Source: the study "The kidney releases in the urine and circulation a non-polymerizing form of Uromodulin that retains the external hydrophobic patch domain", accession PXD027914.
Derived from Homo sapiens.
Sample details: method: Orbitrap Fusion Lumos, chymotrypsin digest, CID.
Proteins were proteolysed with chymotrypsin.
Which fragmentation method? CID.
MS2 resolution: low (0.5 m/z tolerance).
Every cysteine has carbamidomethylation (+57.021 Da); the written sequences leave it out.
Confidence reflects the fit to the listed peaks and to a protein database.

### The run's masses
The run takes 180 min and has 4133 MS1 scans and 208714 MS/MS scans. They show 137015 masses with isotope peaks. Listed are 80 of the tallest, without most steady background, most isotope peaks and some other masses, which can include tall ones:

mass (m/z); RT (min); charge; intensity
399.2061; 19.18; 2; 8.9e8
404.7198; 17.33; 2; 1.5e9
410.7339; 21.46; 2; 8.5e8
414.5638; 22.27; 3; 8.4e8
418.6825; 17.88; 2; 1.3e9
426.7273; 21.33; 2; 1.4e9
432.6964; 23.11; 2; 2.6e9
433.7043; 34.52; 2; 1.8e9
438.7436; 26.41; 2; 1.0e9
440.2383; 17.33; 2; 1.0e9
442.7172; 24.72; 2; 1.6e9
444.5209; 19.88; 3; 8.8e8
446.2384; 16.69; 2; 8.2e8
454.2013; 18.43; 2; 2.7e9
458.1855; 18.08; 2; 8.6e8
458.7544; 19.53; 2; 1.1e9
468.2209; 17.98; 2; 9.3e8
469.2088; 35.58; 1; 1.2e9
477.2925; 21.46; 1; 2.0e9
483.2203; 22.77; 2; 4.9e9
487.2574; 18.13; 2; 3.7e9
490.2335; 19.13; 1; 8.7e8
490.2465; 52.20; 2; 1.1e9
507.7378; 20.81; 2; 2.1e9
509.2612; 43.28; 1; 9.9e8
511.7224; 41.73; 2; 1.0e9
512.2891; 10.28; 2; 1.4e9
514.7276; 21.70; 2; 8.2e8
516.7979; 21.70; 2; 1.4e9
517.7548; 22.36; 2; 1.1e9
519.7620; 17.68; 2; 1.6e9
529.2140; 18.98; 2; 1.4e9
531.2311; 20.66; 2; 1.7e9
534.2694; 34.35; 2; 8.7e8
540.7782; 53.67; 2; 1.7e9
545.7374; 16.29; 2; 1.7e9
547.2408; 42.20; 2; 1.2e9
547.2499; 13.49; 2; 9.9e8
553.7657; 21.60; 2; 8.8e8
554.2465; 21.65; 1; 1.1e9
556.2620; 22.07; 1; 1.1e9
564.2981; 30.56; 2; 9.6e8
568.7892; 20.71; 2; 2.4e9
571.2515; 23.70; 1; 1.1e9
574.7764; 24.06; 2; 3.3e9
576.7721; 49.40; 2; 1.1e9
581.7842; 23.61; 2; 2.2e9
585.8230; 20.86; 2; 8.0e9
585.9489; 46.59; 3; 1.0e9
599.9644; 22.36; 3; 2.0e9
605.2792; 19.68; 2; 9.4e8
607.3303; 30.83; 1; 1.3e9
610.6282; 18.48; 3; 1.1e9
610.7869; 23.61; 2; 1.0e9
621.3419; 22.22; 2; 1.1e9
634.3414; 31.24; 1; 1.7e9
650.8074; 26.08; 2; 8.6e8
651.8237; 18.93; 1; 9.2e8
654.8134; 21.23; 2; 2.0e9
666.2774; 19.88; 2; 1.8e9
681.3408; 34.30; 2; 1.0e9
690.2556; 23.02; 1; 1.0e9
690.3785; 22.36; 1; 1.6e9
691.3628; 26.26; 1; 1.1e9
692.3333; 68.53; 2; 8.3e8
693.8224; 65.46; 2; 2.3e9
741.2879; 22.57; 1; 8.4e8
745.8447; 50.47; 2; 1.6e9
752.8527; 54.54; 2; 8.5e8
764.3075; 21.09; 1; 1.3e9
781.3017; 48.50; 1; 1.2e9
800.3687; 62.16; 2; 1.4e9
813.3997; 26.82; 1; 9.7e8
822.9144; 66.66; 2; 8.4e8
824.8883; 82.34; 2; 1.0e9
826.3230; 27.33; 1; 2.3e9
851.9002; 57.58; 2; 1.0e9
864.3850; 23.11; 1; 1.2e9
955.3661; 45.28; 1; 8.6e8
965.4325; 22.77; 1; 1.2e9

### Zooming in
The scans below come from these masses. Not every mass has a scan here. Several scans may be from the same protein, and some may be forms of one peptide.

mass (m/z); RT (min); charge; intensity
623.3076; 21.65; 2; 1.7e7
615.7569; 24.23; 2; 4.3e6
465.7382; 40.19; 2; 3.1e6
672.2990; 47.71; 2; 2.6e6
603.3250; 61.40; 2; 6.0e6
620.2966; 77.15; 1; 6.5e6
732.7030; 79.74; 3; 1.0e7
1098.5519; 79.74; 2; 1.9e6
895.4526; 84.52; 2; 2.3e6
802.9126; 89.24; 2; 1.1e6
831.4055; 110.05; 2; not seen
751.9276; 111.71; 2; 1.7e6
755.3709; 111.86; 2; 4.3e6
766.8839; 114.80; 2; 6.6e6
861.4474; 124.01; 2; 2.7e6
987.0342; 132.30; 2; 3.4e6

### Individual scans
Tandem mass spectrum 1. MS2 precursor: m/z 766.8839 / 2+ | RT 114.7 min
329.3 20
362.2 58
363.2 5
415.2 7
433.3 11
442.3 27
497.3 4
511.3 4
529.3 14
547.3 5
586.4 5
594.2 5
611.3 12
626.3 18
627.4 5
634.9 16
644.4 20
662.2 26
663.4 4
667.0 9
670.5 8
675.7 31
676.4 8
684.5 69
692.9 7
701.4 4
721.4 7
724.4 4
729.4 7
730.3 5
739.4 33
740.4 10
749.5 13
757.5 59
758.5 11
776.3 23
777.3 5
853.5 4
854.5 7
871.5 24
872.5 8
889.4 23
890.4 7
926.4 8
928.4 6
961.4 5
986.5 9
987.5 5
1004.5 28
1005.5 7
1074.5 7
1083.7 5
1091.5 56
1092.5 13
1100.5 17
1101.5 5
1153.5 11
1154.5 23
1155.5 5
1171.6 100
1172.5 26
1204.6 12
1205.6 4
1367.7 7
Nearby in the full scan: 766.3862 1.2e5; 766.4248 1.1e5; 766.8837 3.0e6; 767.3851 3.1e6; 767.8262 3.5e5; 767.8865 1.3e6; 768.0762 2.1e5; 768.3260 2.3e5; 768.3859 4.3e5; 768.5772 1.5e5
Best candidate: SIQISDINDNAPVF
Match probability: 99%
Close rivals: -
Protein: Protocadherin-12 (PCDH12, Q9NPG4)
Ions assigned: {"b11": 1171.6, "b7": 757.5, "y3": 362.2, "y10": 1091.5, "b7-H2O": 739.4, "y9": 1004.5, "b4": 442.3, "b11 iso1": 1172.5, "y6": 662.2, "b8": 871.5, "y7": 776.3, "y8": 889.4, "b11-NH3": 1154.5, "b3": 329.3, "b6": 644.4, "b6-H2O": 626.3, "b10": 1100.5, "b5": 529.3, "y10 iso1": 1092.5, "y11": 1204.6, "b11-H2O": 1153.5, "b7 iso1": 758.5, "y4": 433.3, "b9": 986.5, "b8-NH3": 854.5, "y4-H2O": 415.2, "a7": 729.4, "y10-NH3": 1074.5, "y9 iso1": 1005.5, "b13": 1367.7, "y8 iso1": 890.4, "y7 iso1": 777.3, "y3 iso1": 363.2, "b10 iso1": 1101.5, "b11-NH3 iso1": 1155.5, "y5": 547.3, "y6 iso1": 663.4, "y11 iso1": 1205.6, "b8-H2O": 853.5, "b5-H2O": 511.3}

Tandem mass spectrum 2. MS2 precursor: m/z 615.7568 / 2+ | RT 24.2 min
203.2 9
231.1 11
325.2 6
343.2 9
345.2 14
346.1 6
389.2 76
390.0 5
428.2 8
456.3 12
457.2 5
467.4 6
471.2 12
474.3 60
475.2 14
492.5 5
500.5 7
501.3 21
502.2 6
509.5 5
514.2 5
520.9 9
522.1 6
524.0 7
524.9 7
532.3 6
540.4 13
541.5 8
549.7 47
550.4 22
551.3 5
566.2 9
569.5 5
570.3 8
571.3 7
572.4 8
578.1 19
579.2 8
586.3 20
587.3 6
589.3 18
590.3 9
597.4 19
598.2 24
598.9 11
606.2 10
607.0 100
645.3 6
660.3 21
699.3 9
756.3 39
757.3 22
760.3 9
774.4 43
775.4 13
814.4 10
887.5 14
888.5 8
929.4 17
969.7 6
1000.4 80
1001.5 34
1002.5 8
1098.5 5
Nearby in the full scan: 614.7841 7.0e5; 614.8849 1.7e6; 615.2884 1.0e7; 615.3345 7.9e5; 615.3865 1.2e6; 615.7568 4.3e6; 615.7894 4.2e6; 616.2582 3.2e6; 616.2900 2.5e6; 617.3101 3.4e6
Best candidate: VMADDLDSGHNG
Match probability: 99%
Close rivals: -
Protein: Protocadherin-12 (PCDH12, Q9NPG4)
Ions assigned: {"prec-H2O^2": 607.0, "y10": 1000.4, "a4": 389.2, "y10 iso1": 1001.5, "y6": 586.3, "y9": 929.4, "y5": 471.2, "b2": 231.1, "y8": 814.4, "b7": 760.3, "y11^2": 566.2, "a2": 203.2, "y7": 699.3, "b5": 532.3, "y6 iso1": 587.3, "b6": 645.3, "b5-H2O": 514.2}

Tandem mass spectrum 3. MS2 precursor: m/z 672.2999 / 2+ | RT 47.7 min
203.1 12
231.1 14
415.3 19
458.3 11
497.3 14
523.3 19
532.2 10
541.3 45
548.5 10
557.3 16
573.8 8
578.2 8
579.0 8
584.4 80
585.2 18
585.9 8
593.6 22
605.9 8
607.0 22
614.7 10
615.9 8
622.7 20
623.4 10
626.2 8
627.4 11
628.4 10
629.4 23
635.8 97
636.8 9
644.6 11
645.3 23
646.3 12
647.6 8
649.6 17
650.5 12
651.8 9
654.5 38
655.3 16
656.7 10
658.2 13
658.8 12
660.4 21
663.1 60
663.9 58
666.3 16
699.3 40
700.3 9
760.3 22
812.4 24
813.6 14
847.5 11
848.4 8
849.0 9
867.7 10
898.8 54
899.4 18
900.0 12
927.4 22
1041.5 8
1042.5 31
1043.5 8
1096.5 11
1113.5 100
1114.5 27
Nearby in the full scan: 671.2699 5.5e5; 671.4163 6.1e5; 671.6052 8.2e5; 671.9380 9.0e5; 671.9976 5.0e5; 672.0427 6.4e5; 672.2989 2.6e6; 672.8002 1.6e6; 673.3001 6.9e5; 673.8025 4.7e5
Compared with scan 2, this peptide measures about 113.09 Da heavier. Shared peaks include scan 2's b2, b5, b6 and b7. Moved by the same mass: that scan's y5 to 584.4 (y6 here), y6 to 699.3 (y7 here), y7 to 812.4 (y8 here), y8 to 927.4 (y9 here), y9 to 1042.5 (y10 here).
Best candidate: VMADDLDSGHNGL
Match probability: 99%
Close rivals: -
Protein: Protocadherin-12 (PCDH12, Q9NPG4)
Ions assigned: {"y11": 1113.5, "y6": 584.4, "prec-H2O^2": 663.1, "y7": 699.3, "y10": 1042.5, "y11 iso1": 1114.5, "y8": 812.4, "b6": 645.3, "b7": 760.3, "y9": 927.4, "y11^2": 557.3, "b2": 231.1, "y5": 497.3, "a2": 203.1, "b6 iso1": 646.3, "y11-NH3": 1096.5, "b8": 847.5, "b5": 532.2, "y7 iso1": 700.3, "b10": 1041.5, "y10 iso1": 1043.5}

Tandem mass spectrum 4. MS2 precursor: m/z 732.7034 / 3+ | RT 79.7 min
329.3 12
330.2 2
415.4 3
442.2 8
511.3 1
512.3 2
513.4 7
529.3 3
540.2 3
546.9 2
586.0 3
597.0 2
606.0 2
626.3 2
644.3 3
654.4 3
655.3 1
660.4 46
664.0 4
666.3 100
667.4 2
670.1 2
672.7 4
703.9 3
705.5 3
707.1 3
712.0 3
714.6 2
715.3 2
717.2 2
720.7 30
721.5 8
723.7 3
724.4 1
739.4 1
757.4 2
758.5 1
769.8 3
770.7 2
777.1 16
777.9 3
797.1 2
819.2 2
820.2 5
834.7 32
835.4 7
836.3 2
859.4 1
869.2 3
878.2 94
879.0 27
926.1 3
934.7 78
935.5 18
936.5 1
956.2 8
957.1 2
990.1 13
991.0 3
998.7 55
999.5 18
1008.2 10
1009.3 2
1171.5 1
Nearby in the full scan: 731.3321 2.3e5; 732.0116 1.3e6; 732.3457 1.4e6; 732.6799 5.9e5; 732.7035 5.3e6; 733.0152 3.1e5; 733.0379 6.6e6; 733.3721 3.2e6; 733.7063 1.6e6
Against scan 1, this peptide measures about 663.34 Da heavier. Shared peaks include scan 1's b3, b4, b5, b6 and b7.
Best candidate: SIQISDINDNAPVFEKSRY
Match probability: 99%
Close rivals: -
Protein: Protocadherin-12 (PCDH12, Q9NPG4)
Ions assigned: {"y17^3": 666.3, "y15^2": 878.2, "y16^2": 934.7, "y17^2": 998.7, "y14^2": 834.7, "y12^2": 720.7, "y13^2": 777.1, "b3": 329.3, "b18^2": 1008.2, "b4": 442.2, "y8^2": 513.4, "b5": 529.3, "b6": 644.3, "y11-H2O^2": 654.4, "y6^2": 415.4, "b7": 757.4, "y10^2": 606.0, "b7 iso1": 758.5}

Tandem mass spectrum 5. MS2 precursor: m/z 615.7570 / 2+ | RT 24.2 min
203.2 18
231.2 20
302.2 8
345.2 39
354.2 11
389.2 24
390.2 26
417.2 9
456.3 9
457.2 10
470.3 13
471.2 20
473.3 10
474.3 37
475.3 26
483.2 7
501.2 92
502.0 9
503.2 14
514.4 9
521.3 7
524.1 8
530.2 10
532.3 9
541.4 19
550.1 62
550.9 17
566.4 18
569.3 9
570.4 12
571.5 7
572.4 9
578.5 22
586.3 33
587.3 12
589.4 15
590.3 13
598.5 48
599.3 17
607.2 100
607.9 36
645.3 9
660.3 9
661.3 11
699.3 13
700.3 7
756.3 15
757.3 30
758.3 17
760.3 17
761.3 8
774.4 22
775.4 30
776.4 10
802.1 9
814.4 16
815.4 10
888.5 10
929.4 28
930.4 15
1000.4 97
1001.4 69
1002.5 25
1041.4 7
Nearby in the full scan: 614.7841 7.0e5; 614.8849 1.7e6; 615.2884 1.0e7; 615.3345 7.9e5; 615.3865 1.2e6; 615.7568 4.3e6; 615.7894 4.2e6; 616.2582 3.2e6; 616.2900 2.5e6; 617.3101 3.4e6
Same precursor as scan 2 and at about the same time. Shared peaks include scan 2's b7, y5, y6, y7, y8, y9, y10 and y11^2.
Best candidate: VMADDLDSGHNG
Match probability: 99%
Close rivals: -
Protein: Protocadherin-12 (PCDH12, Q9NPG4)
Ions assigned: {"prec-H2O^2": 607.2, "y10": 1000.4, "y10^2": 501.2, "y10 iso1": 1001.4, "y6": 586.3, "y9": 929.4, "a4": 389.2, "b2": 231.2, "y5": 471.2, "a2": 203.2, "y11^2": 566.4, "b7": 760.3, "y8": 814.4, "y9 iso1": 930.4, "y7": 699.3, "y6 iso1": 587.3, "y8 iso1": 815.4, "b5": 532.3, "b6": 645.3, "b4": 417.2, "b7 iso1": 761.3, "b3": 302.2, "b10^2": 521.3, "y7 iso1": 700.3, "b10": 1041.4}

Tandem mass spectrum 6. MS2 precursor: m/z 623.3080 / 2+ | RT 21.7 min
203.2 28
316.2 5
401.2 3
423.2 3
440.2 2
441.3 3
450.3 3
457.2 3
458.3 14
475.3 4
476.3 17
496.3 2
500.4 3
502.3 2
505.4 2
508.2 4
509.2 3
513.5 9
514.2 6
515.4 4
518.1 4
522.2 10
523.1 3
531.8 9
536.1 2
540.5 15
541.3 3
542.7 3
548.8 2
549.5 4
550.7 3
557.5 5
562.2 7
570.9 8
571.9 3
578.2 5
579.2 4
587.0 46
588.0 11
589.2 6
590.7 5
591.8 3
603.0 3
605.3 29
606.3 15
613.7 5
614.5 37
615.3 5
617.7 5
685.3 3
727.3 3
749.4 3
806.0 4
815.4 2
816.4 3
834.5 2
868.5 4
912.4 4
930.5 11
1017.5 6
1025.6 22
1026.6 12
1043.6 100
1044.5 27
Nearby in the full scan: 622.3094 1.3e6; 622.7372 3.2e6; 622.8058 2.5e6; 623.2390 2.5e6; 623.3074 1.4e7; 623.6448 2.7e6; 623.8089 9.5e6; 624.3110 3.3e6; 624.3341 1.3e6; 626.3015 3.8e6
Best candidate: EVSTRENNLPS
Match probability: 99%
Close rivals: -
Protein: Protocadherin-12 (PCDH12, Q9NPG4)
Ions assigned: {"b9": 1043.6, "prec-H2O^2": 614.5, "y2": 203.2, "b9 iso1": 1044.5, "b9-H2O": 1025.6, "y8 or b8": 930.5, "b9^2": 522.2, "b10^2": 570.9, "y9": 1017.5, "b6-NH3": 685.3, "b7": 816.4}

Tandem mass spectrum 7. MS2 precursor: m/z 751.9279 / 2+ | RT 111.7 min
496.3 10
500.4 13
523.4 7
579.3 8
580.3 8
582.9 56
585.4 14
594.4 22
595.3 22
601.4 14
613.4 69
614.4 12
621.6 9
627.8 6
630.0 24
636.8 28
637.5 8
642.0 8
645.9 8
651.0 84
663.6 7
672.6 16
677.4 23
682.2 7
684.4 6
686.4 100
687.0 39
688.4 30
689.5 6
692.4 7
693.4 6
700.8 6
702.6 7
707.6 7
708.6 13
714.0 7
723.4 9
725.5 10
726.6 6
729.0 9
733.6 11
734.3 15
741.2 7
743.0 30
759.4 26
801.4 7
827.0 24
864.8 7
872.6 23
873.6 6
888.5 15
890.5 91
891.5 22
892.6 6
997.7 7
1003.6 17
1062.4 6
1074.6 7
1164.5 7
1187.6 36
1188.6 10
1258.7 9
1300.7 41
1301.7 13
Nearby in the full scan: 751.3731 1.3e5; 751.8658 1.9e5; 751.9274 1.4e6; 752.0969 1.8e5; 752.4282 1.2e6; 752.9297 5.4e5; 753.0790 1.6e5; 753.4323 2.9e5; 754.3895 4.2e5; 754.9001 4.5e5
Best candidate: LVSEALPKDSFIAL
Match probability: 99%
Close rivals: -
Protein: Protocadherin-12 (PCDH12, Q9NPG4)
Ions assigned: {"b13^2 or y13-H2O^2": 686.4, "y8": 890.5, "b12^2": 651.0, "b6": 613.4, "b12": 1300.7, "b11": 1187.6, "prec-H2O^2": 743.0, "b6-H2O": 595.3, "b11^2": 594.4, "y8 iso1": 891.5, "y9": 1003.6, "a6": 585.4, "b5": 500.4, "b12 iso1": 1301.7, "b6 iso1": 614.4, "b11 iso1": 1188.6, "y12^2": 645.9, "y10": 1074.6, "b7-H2O": 692.4}

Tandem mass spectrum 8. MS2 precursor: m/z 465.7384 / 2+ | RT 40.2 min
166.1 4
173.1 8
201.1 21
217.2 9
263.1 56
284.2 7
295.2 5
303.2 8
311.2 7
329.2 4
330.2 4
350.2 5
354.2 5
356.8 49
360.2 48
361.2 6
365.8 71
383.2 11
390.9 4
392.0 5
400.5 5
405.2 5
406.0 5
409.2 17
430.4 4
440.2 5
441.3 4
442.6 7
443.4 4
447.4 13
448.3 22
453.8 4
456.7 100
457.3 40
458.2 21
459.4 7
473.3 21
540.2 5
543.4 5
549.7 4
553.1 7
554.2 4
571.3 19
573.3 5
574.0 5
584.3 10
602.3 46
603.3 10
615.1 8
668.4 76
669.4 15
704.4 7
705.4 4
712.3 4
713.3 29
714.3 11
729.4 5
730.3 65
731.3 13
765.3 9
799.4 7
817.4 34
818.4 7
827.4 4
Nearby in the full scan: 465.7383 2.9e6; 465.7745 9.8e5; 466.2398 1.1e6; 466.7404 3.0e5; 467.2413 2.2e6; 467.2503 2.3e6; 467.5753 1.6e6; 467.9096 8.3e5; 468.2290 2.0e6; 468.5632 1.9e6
Best candidate: LSQELGHF
Match probability: 99%
Close rivals: -
Protein: Protocadherin-12 (PCDH12, Q9NPG4)
Ions assigned: {"prec-H2O^2": 456.7, "y6^2": 365.8, "y6": 730.3, "y3": 360.2, "y5": 602.3, "y7": 817.4, "y6-NH3": 713.3, "y4": 473.3, "b2": 201.1, "b5": 571.3, "y7^2": 409.2, "y6 iso1": 731.3, "b7^2": 383.2, "y6-NH3 iso1": 714.3, "y5-H2O": 584.3, "y5 iso1": 603.3, "b7": 765.3, "a2": 173.1, "y2": 303.2, "y7-H2O": 799.4, "y7 iso1": 818.4, "b3-H2O": 311.2, "y3 iso1": 361.2, "b4-H2O": 440.2, "b3": 329.2, "y1": 166.1, "y6-H2O": 712.3}

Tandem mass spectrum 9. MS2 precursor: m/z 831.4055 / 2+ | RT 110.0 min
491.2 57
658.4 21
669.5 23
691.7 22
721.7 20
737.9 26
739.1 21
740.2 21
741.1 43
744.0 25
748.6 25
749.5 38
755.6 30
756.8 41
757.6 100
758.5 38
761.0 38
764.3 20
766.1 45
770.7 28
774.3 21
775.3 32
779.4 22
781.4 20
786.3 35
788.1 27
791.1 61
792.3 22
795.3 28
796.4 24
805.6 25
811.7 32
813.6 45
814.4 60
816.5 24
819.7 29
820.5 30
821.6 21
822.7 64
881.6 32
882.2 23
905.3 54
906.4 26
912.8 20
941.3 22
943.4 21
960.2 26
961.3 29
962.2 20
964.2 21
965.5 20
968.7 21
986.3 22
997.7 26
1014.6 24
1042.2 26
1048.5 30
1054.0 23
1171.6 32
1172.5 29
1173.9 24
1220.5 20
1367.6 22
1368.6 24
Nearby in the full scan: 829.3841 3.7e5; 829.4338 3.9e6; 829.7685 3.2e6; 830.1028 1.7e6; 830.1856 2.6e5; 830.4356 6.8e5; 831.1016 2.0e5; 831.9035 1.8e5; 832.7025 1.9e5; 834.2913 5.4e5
Against scan 1, the neutral mass is about 129.04 Da heavier. Recurring here: that scan's b9, b11 and b13. Shifted by that mass: that scan's y3 to 491.2 (y4 here), y7 to 905.3 (y8 here), y10 to 1220.5 (y11 here).
Best candidate: SIQISDINDNAPVFE
Match probability: 90%
Close rivals: -
Protein: Protocadherin-12 (PCDH12, Q9NPG4)
Ions assigned: {"prec-H2O^2": 822.7, "y4": 491.2, "y8": 905.3, "b11": 1171.6, "b11 iso1": 1172.5, "y8 iso1": 906.4, "b9": 986.3, "b13": 1367.6, "y7-NH3": 774.3, "y11": 1220.5}

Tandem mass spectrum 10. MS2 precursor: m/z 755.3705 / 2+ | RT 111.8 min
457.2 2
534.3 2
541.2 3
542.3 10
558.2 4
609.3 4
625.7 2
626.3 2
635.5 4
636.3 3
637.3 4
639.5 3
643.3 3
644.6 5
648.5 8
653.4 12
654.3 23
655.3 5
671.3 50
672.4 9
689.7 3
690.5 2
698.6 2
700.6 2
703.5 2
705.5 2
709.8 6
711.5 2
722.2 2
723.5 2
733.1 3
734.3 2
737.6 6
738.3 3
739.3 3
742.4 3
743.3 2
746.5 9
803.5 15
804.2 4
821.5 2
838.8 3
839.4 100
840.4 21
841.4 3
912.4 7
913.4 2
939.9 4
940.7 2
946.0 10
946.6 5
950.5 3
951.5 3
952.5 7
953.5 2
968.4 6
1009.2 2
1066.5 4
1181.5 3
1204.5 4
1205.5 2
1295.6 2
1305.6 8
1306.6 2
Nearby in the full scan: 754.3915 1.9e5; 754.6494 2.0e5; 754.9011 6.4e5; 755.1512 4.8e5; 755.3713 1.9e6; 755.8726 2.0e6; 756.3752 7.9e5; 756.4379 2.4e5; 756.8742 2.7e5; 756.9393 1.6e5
Best candidate: DVNDNIPSIHVTW
Match probability: 99%
Close rivals: -
Protein: Protocadherin-12 (PCDH12, Q9NPG4)
Ions assigned: {"y7": 839.4, "b6": 671.3, "b6-NH3": 654.3, "y7 iso1": 840.4, "b12^2 or b6-H2O": 653.4, "y4": 542.3, "prec-H2O^2": 746.5, "b6 iso1": 672.4, "b12": 1305.6, "y11^2": 648.5, "y8": 952.5, "b9": 968.4, "y5": 655.3, "b11": 1204.5, "y9": 1066.5, "y5-H2O": 637.3, "b5": 558.2, "b9-NH3": 951.5, "b5-NH3": 541.2, "y6": 742.4, "b9-H2O": 950.5, "y10": 1181.5, "b12 iso1": 1306.6, "y8 iso1": 953.5, "y6 iso1": 743.3, "b11 iso1": 1205.5}

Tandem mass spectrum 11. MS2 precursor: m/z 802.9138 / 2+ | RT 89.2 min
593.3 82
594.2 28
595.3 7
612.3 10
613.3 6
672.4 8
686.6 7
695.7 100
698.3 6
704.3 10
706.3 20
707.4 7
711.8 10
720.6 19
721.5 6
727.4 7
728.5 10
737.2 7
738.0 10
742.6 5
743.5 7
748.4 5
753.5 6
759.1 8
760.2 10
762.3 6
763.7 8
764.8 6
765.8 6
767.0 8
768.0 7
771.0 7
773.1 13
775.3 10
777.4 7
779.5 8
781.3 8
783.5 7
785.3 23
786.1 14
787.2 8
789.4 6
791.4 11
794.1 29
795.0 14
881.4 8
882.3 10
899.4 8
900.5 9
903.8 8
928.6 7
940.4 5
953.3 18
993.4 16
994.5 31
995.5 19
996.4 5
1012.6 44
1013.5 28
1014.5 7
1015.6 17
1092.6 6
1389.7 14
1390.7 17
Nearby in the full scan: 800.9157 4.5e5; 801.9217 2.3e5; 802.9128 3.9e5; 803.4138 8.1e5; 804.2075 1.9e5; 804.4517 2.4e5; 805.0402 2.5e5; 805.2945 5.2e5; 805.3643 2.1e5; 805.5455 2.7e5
Best candidate: SQPSLVSEALPKDSF
Match probability: 99%
Close rivals: -
Protein: Protocadherin-12 (PCDH12, Q9NPG4)
Ions assigned: {"y13^2": 695.7, "y5": 593.3, "b10": 1012.6, "b10-H2O": 994.5, "prec-H2O^2": 794.1, "b10 iso1": 1013.5, "y6": 706.3, "b14^2": 720.6, "y9": 993.4, "y13": 1389.7, "b6": 612.3, "b9-H2O": 881.4, "b9": 899.4, "y7": 777.4, "y6 iso1": 707.4}

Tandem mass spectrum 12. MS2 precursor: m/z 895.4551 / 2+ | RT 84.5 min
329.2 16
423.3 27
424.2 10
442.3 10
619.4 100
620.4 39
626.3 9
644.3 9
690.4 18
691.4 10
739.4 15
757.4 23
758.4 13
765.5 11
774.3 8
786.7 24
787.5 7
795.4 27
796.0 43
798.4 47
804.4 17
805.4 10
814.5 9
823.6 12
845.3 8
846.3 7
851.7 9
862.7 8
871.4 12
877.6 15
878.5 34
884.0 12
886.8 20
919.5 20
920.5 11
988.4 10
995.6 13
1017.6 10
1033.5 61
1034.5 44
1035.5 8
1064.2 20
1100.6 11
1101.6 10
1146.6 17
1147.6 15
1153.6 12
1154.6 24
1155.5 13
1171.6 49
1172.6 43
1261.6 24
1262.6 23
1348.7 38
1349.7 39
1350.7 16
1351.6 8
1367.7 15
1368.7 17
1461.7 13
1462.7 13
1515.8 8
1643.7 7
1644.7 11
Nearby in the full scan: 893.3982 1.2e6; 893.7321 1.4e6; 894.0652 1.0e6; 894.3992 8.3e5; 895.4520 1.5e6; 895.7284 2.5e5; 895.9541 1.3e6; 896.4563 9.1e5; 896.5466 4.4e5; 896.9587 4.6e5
Against scan 9, this peptide measures about 128.10 Da heavier. The peaks in common include scan 9's b11 and b13. Shifted by that mass: that scan's y4 to 619.4 (y5 here), y8 to 1033.5 (y9 here), y11 to 1348.7 (y12 here).
Best candidate: SIQISDINDNAPVFEK
Match probability: 99%
Close rivals: -
Protein: Protocadherin-12 (PCDH12, Q9NPG4)
Ions assigned: {"y5": 619.4, "y9": 1033.5, "b11": 1171.6, "y9 iso1": 1034.5, "b11 iso1": 1172.6, "y5 iso1": 620.4, "b13-H2O": 1349.7, "y12": 1348.7, "y3": 423.3, "y14^2": 795.4, "y11": 1261.6, "b11-NH3": 1154.6, "b7": 757.4, "y11 iso1": 1262.6, "y8": 919.5, "prec-H2O^2": 886.8, "y6": 690.4, "y7": 804.4, "y10": 1146.6, "b3": 329.2, "b13": 1367.7, "b7-H2O": 739.4, "b11-NH3 iso1": 1155.5, "y13 iso1": 1462.7, "b7 iso1": 758.4, "y13": 1461.7, "b8": 871.4, "b11-H2O": 1153.6, "b10": 1100.6, "y8 iso1": 920.5, "b4": 442.3, "y6 iso1": 691.4, "b10 iso1": 1101.6, "y7 iso1": 805.4, "b6": 644.3, "b6-H2O": 626.3, "b15": 1643.7}

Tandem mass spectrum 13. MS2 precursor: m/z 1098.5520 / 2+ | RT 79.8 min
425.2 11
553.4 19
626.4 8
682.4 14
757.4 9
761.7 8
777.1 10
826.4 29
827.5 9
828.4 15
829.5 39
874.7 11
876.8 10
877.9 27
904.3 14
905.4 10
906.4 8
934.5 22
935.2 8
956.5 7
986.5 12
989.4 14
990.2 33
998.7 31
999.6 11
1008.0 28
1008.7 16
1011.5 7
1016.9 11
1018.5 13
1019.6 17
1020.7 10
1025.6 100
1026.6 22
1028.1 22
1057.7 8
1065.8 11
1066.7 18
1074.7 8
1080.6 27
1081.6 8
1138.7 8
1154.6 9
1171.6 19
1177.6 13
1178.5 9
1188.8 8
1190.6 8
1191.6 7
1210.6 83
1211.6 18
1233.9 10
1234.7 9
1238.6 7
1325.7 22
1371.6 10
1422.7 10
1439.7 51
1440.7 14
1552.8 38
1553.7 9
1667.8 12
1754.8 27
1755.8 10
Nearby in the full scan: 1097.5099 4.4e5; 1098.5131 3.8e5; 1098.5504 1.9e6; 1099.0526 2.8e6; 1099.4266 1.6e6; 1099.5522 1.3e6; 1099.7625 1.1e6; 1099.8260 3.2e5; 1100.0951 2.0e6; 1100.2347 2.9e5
The same neutral mass as scan 4, at another charge and at about the same time. The peaks in common include that scan's b7, y13^2, y16^2 and y17^2.
Best candidate: SIQISDINDNAPVFEKSRY
Match probability: 99%
Close rivals: -
Protein: Protocadherin-12 (PCDH12, Q9NPG4)
Ions assigned: {"y8": 1025.6, "y10": 1210.6, "y12": 1439.7, "y6": 829.5, "y13": 1552.8, "y17^2": 998.7, "y15": 1754.8, "y8 iso1": 1026.6, "y16^2": 934.5, "y11": 1325.7, "b11": 1171.6, "y4": 553.4, "y10 iso1": 1211.6, "y5": 682.4, "y12 iso1": 1440.7, "y14": 1667.8, "b9": 986.5, "y3 or b4-NH3": 425.2, "y12-NH3": 1422.7, "y13^2": 777.1, "y15 iso1": 1755.8, "b7": 757.4, "y13 iso1": 1553.7, "b11-NH3": 1154.6, "b6-H2O": 626.4}

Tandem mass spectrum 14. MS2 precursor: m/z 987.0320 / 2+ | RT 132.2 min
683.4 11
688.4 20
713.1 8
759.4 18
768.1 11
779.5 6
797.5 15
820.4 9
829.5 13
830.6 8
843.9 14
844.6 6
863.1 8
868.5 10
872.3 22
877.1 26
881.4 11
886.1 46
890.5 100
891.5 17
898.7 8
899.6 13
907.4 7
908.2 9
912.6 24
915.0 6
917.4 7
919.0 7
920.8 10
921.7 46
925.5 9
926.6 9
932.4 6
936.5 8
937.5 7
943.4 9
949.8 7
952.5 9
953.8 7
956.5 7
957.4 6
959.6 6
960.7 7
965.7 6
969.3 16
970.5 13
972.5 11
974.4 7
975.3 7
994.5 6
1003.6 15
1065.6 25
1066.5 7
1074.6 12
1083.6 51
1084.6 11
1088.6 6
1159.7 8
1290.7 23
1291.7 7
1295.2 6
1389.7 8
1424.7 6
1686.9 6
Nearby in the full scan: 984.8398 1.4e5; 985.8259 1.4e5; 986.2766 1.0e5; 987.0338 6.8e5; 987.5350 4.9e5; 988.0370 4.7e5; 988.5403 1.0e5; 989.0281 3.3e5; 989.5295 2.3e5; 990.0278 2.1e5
Compared with scan 7, this peptide measures about 470.21 Da heavier. Recurring here: scan 7's y8, y9 and y10. Shifted by that mass, divided by the ion's charge: scan 7's b6 to 1083.6 (b11 here), b11^2 to 829.5 (b16^2 here), b12^2 to 886.1 (b17^2 here).
Best candidate: ASQPSLVSEALPKDSFIAL
Match probability: 99%
Close rivals: -
Protein: Protocadherin-12 (PCDH12, Q9NPG4)
Ions assigned: {"y8": 890.5, "b11": 1083.6, "b18^2": 921.7, "b17^2": 886.1, "b11-H2O": 1065.6, "y12": 1290.7, "y8 iso1": 891.5, "y9": 1003.6, "y16^2": 843.9, "b16^2": 829.5, "y10": 1074.6, "b9-H2O": 881.4, "b7": 683.4, "b11 iso1": 1084.6, "y17^2": 908.2, "b10-H2O": 952.5, "y13": 1389.7, "y16": 1686.9}

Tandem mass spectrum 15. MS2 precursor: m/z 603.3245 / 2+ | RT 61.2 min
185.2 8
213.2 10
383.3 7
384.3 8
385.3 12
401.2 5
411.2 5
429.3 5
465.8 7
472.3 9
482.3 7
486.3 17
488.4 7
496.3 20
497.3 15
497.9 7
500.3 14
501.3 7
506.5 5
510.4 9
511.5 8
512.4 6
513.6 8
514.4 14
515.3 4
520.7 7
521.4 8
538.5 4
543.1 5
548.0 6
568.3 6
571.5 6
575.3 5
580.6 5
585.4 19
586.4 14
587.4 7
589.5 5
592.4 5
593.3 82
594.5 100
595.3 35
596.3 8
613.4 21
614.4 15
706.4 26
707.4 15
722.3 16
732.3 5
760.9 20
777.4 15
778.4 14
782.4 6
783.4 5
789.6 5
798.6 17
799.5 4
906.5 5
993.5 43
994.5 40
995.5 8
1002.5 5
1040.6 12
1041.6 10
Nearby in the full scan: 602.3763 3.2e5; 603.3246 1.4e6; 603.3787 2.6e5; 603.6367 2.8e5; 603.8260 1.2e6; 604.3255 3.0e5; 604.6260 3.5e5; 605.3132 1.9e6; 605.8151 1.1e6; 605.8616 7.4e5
Compared with scan 7, this peptide measures about 297.21 Da lighter. The peaks in common include that scan's b5 and b6. Shifted by that mass: that scan's y8 to 593.3 (y5 here), y9 to 706.4 (y6 here), y10 to 777.4 (y7 here).
Best candidate: LVSEALPKDSF
Match probability: 99%
Close rivals: -
Protein: Protocadherin-12 (PCDH12, Q9NPG4)
Ions assigned: {"prec-H2O^2": 594.5, "y5": 593.3, "y9": 993.5, "y6": 706.4, "b6": 613.4, "y4": 496.3, "y6 iso1": 707.4, "y7": 777.4, "b5": 500.3, "b10": 1040.6, "b2": 213.2, "a5": 472.3, "a2": 185.2, "b5-H2O": 482.3, "y8": 906.5, "b4": 429.3, "b4-H2O": 411.2, "y5-H2O": 575.3, "a4": 401.2}

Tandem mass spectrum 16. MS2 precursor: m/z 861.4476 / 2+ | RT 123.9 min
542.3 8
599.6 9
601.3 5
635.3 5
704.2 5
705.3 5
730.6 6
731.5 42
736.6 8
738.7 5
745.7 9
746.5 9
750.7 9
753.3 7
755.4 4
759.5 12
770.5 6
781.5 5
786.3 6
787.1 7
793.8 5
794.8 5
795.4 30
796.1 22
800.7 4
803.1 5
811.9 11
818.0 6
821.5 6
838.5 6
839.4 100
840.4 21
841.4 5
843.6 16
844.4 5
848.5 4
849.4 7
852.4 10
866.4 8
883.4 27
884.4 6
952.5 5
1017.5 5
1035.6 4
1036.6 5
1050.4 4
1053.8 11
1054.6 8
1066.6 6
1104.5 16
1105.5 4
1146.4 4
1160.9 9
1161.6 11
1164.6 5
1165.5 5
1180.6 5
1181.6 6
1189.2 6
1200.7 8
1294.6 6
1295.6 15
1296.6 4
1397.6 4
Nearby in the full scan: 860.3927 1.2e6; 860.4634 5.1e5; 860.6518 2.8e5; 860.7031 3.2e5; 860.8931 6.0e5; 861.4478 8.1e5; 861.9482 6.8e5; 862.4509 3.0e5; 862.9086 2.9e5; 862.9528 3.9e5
Against scan 10, the neutral mass is about 212.15 Da heavier. Shared peaks include scan 10's y4, y7, y9 and y10. Shifted by that mass: that scan's b5 to 770.5 (b7 here), b6 to 883.4 (b8 here), b9 to 1180.6 (b11 here).
Best candidate: VLDVNDNIPSIHVTW
Match probability: 99%
Close rivals: -
Protein: Protocadherin-12 (PCDH12, Q9NPG4)
Ions assigned: {"y7": 839.4, "b8": 883.4, "y7 iso1": 840.4, "y11": 1295.6, "b14^2": 759.5, "y14^2": 811.9, "prec-H2O^2": 852.4, "b8-NH3": 866.4, "y4": 542.3, "b7-NH3": 753.3, "b7": 770.5, "y10": 1181.6, "y7-H2O": 821.5, "y9": 1066.6, "b8 iso1": 884.4, "b11": 1180.6, "y10-NH3": 1164.6, "y10-NH3 iso1": 1165.5, "b10-NH3": 1050.4, "y11 iso1": 1296.6}

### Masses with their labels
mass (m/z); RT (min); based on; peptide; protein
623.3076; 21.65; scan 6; EVSTRENNLPS; PCDH12
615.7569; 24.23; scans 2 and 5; VMADDLDSGHNG; PCDH12
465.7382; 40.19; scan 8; LSQELGHF; PCDH12
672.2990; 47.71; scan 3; VMADDLDSGHNGL; PCDH12
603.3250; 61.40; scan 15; LVSEALPKDSF; PCDH12
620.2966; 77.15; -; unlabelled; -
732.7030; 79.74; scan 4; SIQISDINDNAPVFEKSRY; PCDH12
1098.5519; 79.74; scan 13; SIQISDINDNAPVFEKSRY; PCDH12
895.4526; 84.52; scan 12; SIQISDINDNAPVFEK; PCDH12
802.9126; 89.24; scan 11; SQPSLVSEALPKDSF; PCDH12
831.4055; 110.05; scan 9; SIQISDINDNAPVFE; PCDH12
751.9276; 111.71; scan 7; LVSEALPKDSFIAL; PCDH12
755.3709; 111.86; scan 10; DVNDNIPSIHVTW; PCDH12
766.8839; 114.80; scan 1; SIQISDINDNAPVF; PCDH12
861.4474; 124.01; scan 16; VLDVNDNIPSIHVTW; PCDH12
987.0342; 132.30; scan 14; ASQPSLVSEALPKDSFIAL; PCDH12

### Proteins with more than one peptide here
- Scans 1, 2, 3, 4, 5, 6, 7, 8, 9, 10, 11, 12, 13, 14, 15 and 16: 14 peptides of Protocadherin-12 (PCDH12, Q9NPG4). These scans cover residues 342-388, 393-400 and 447-476 of its 1184 residues.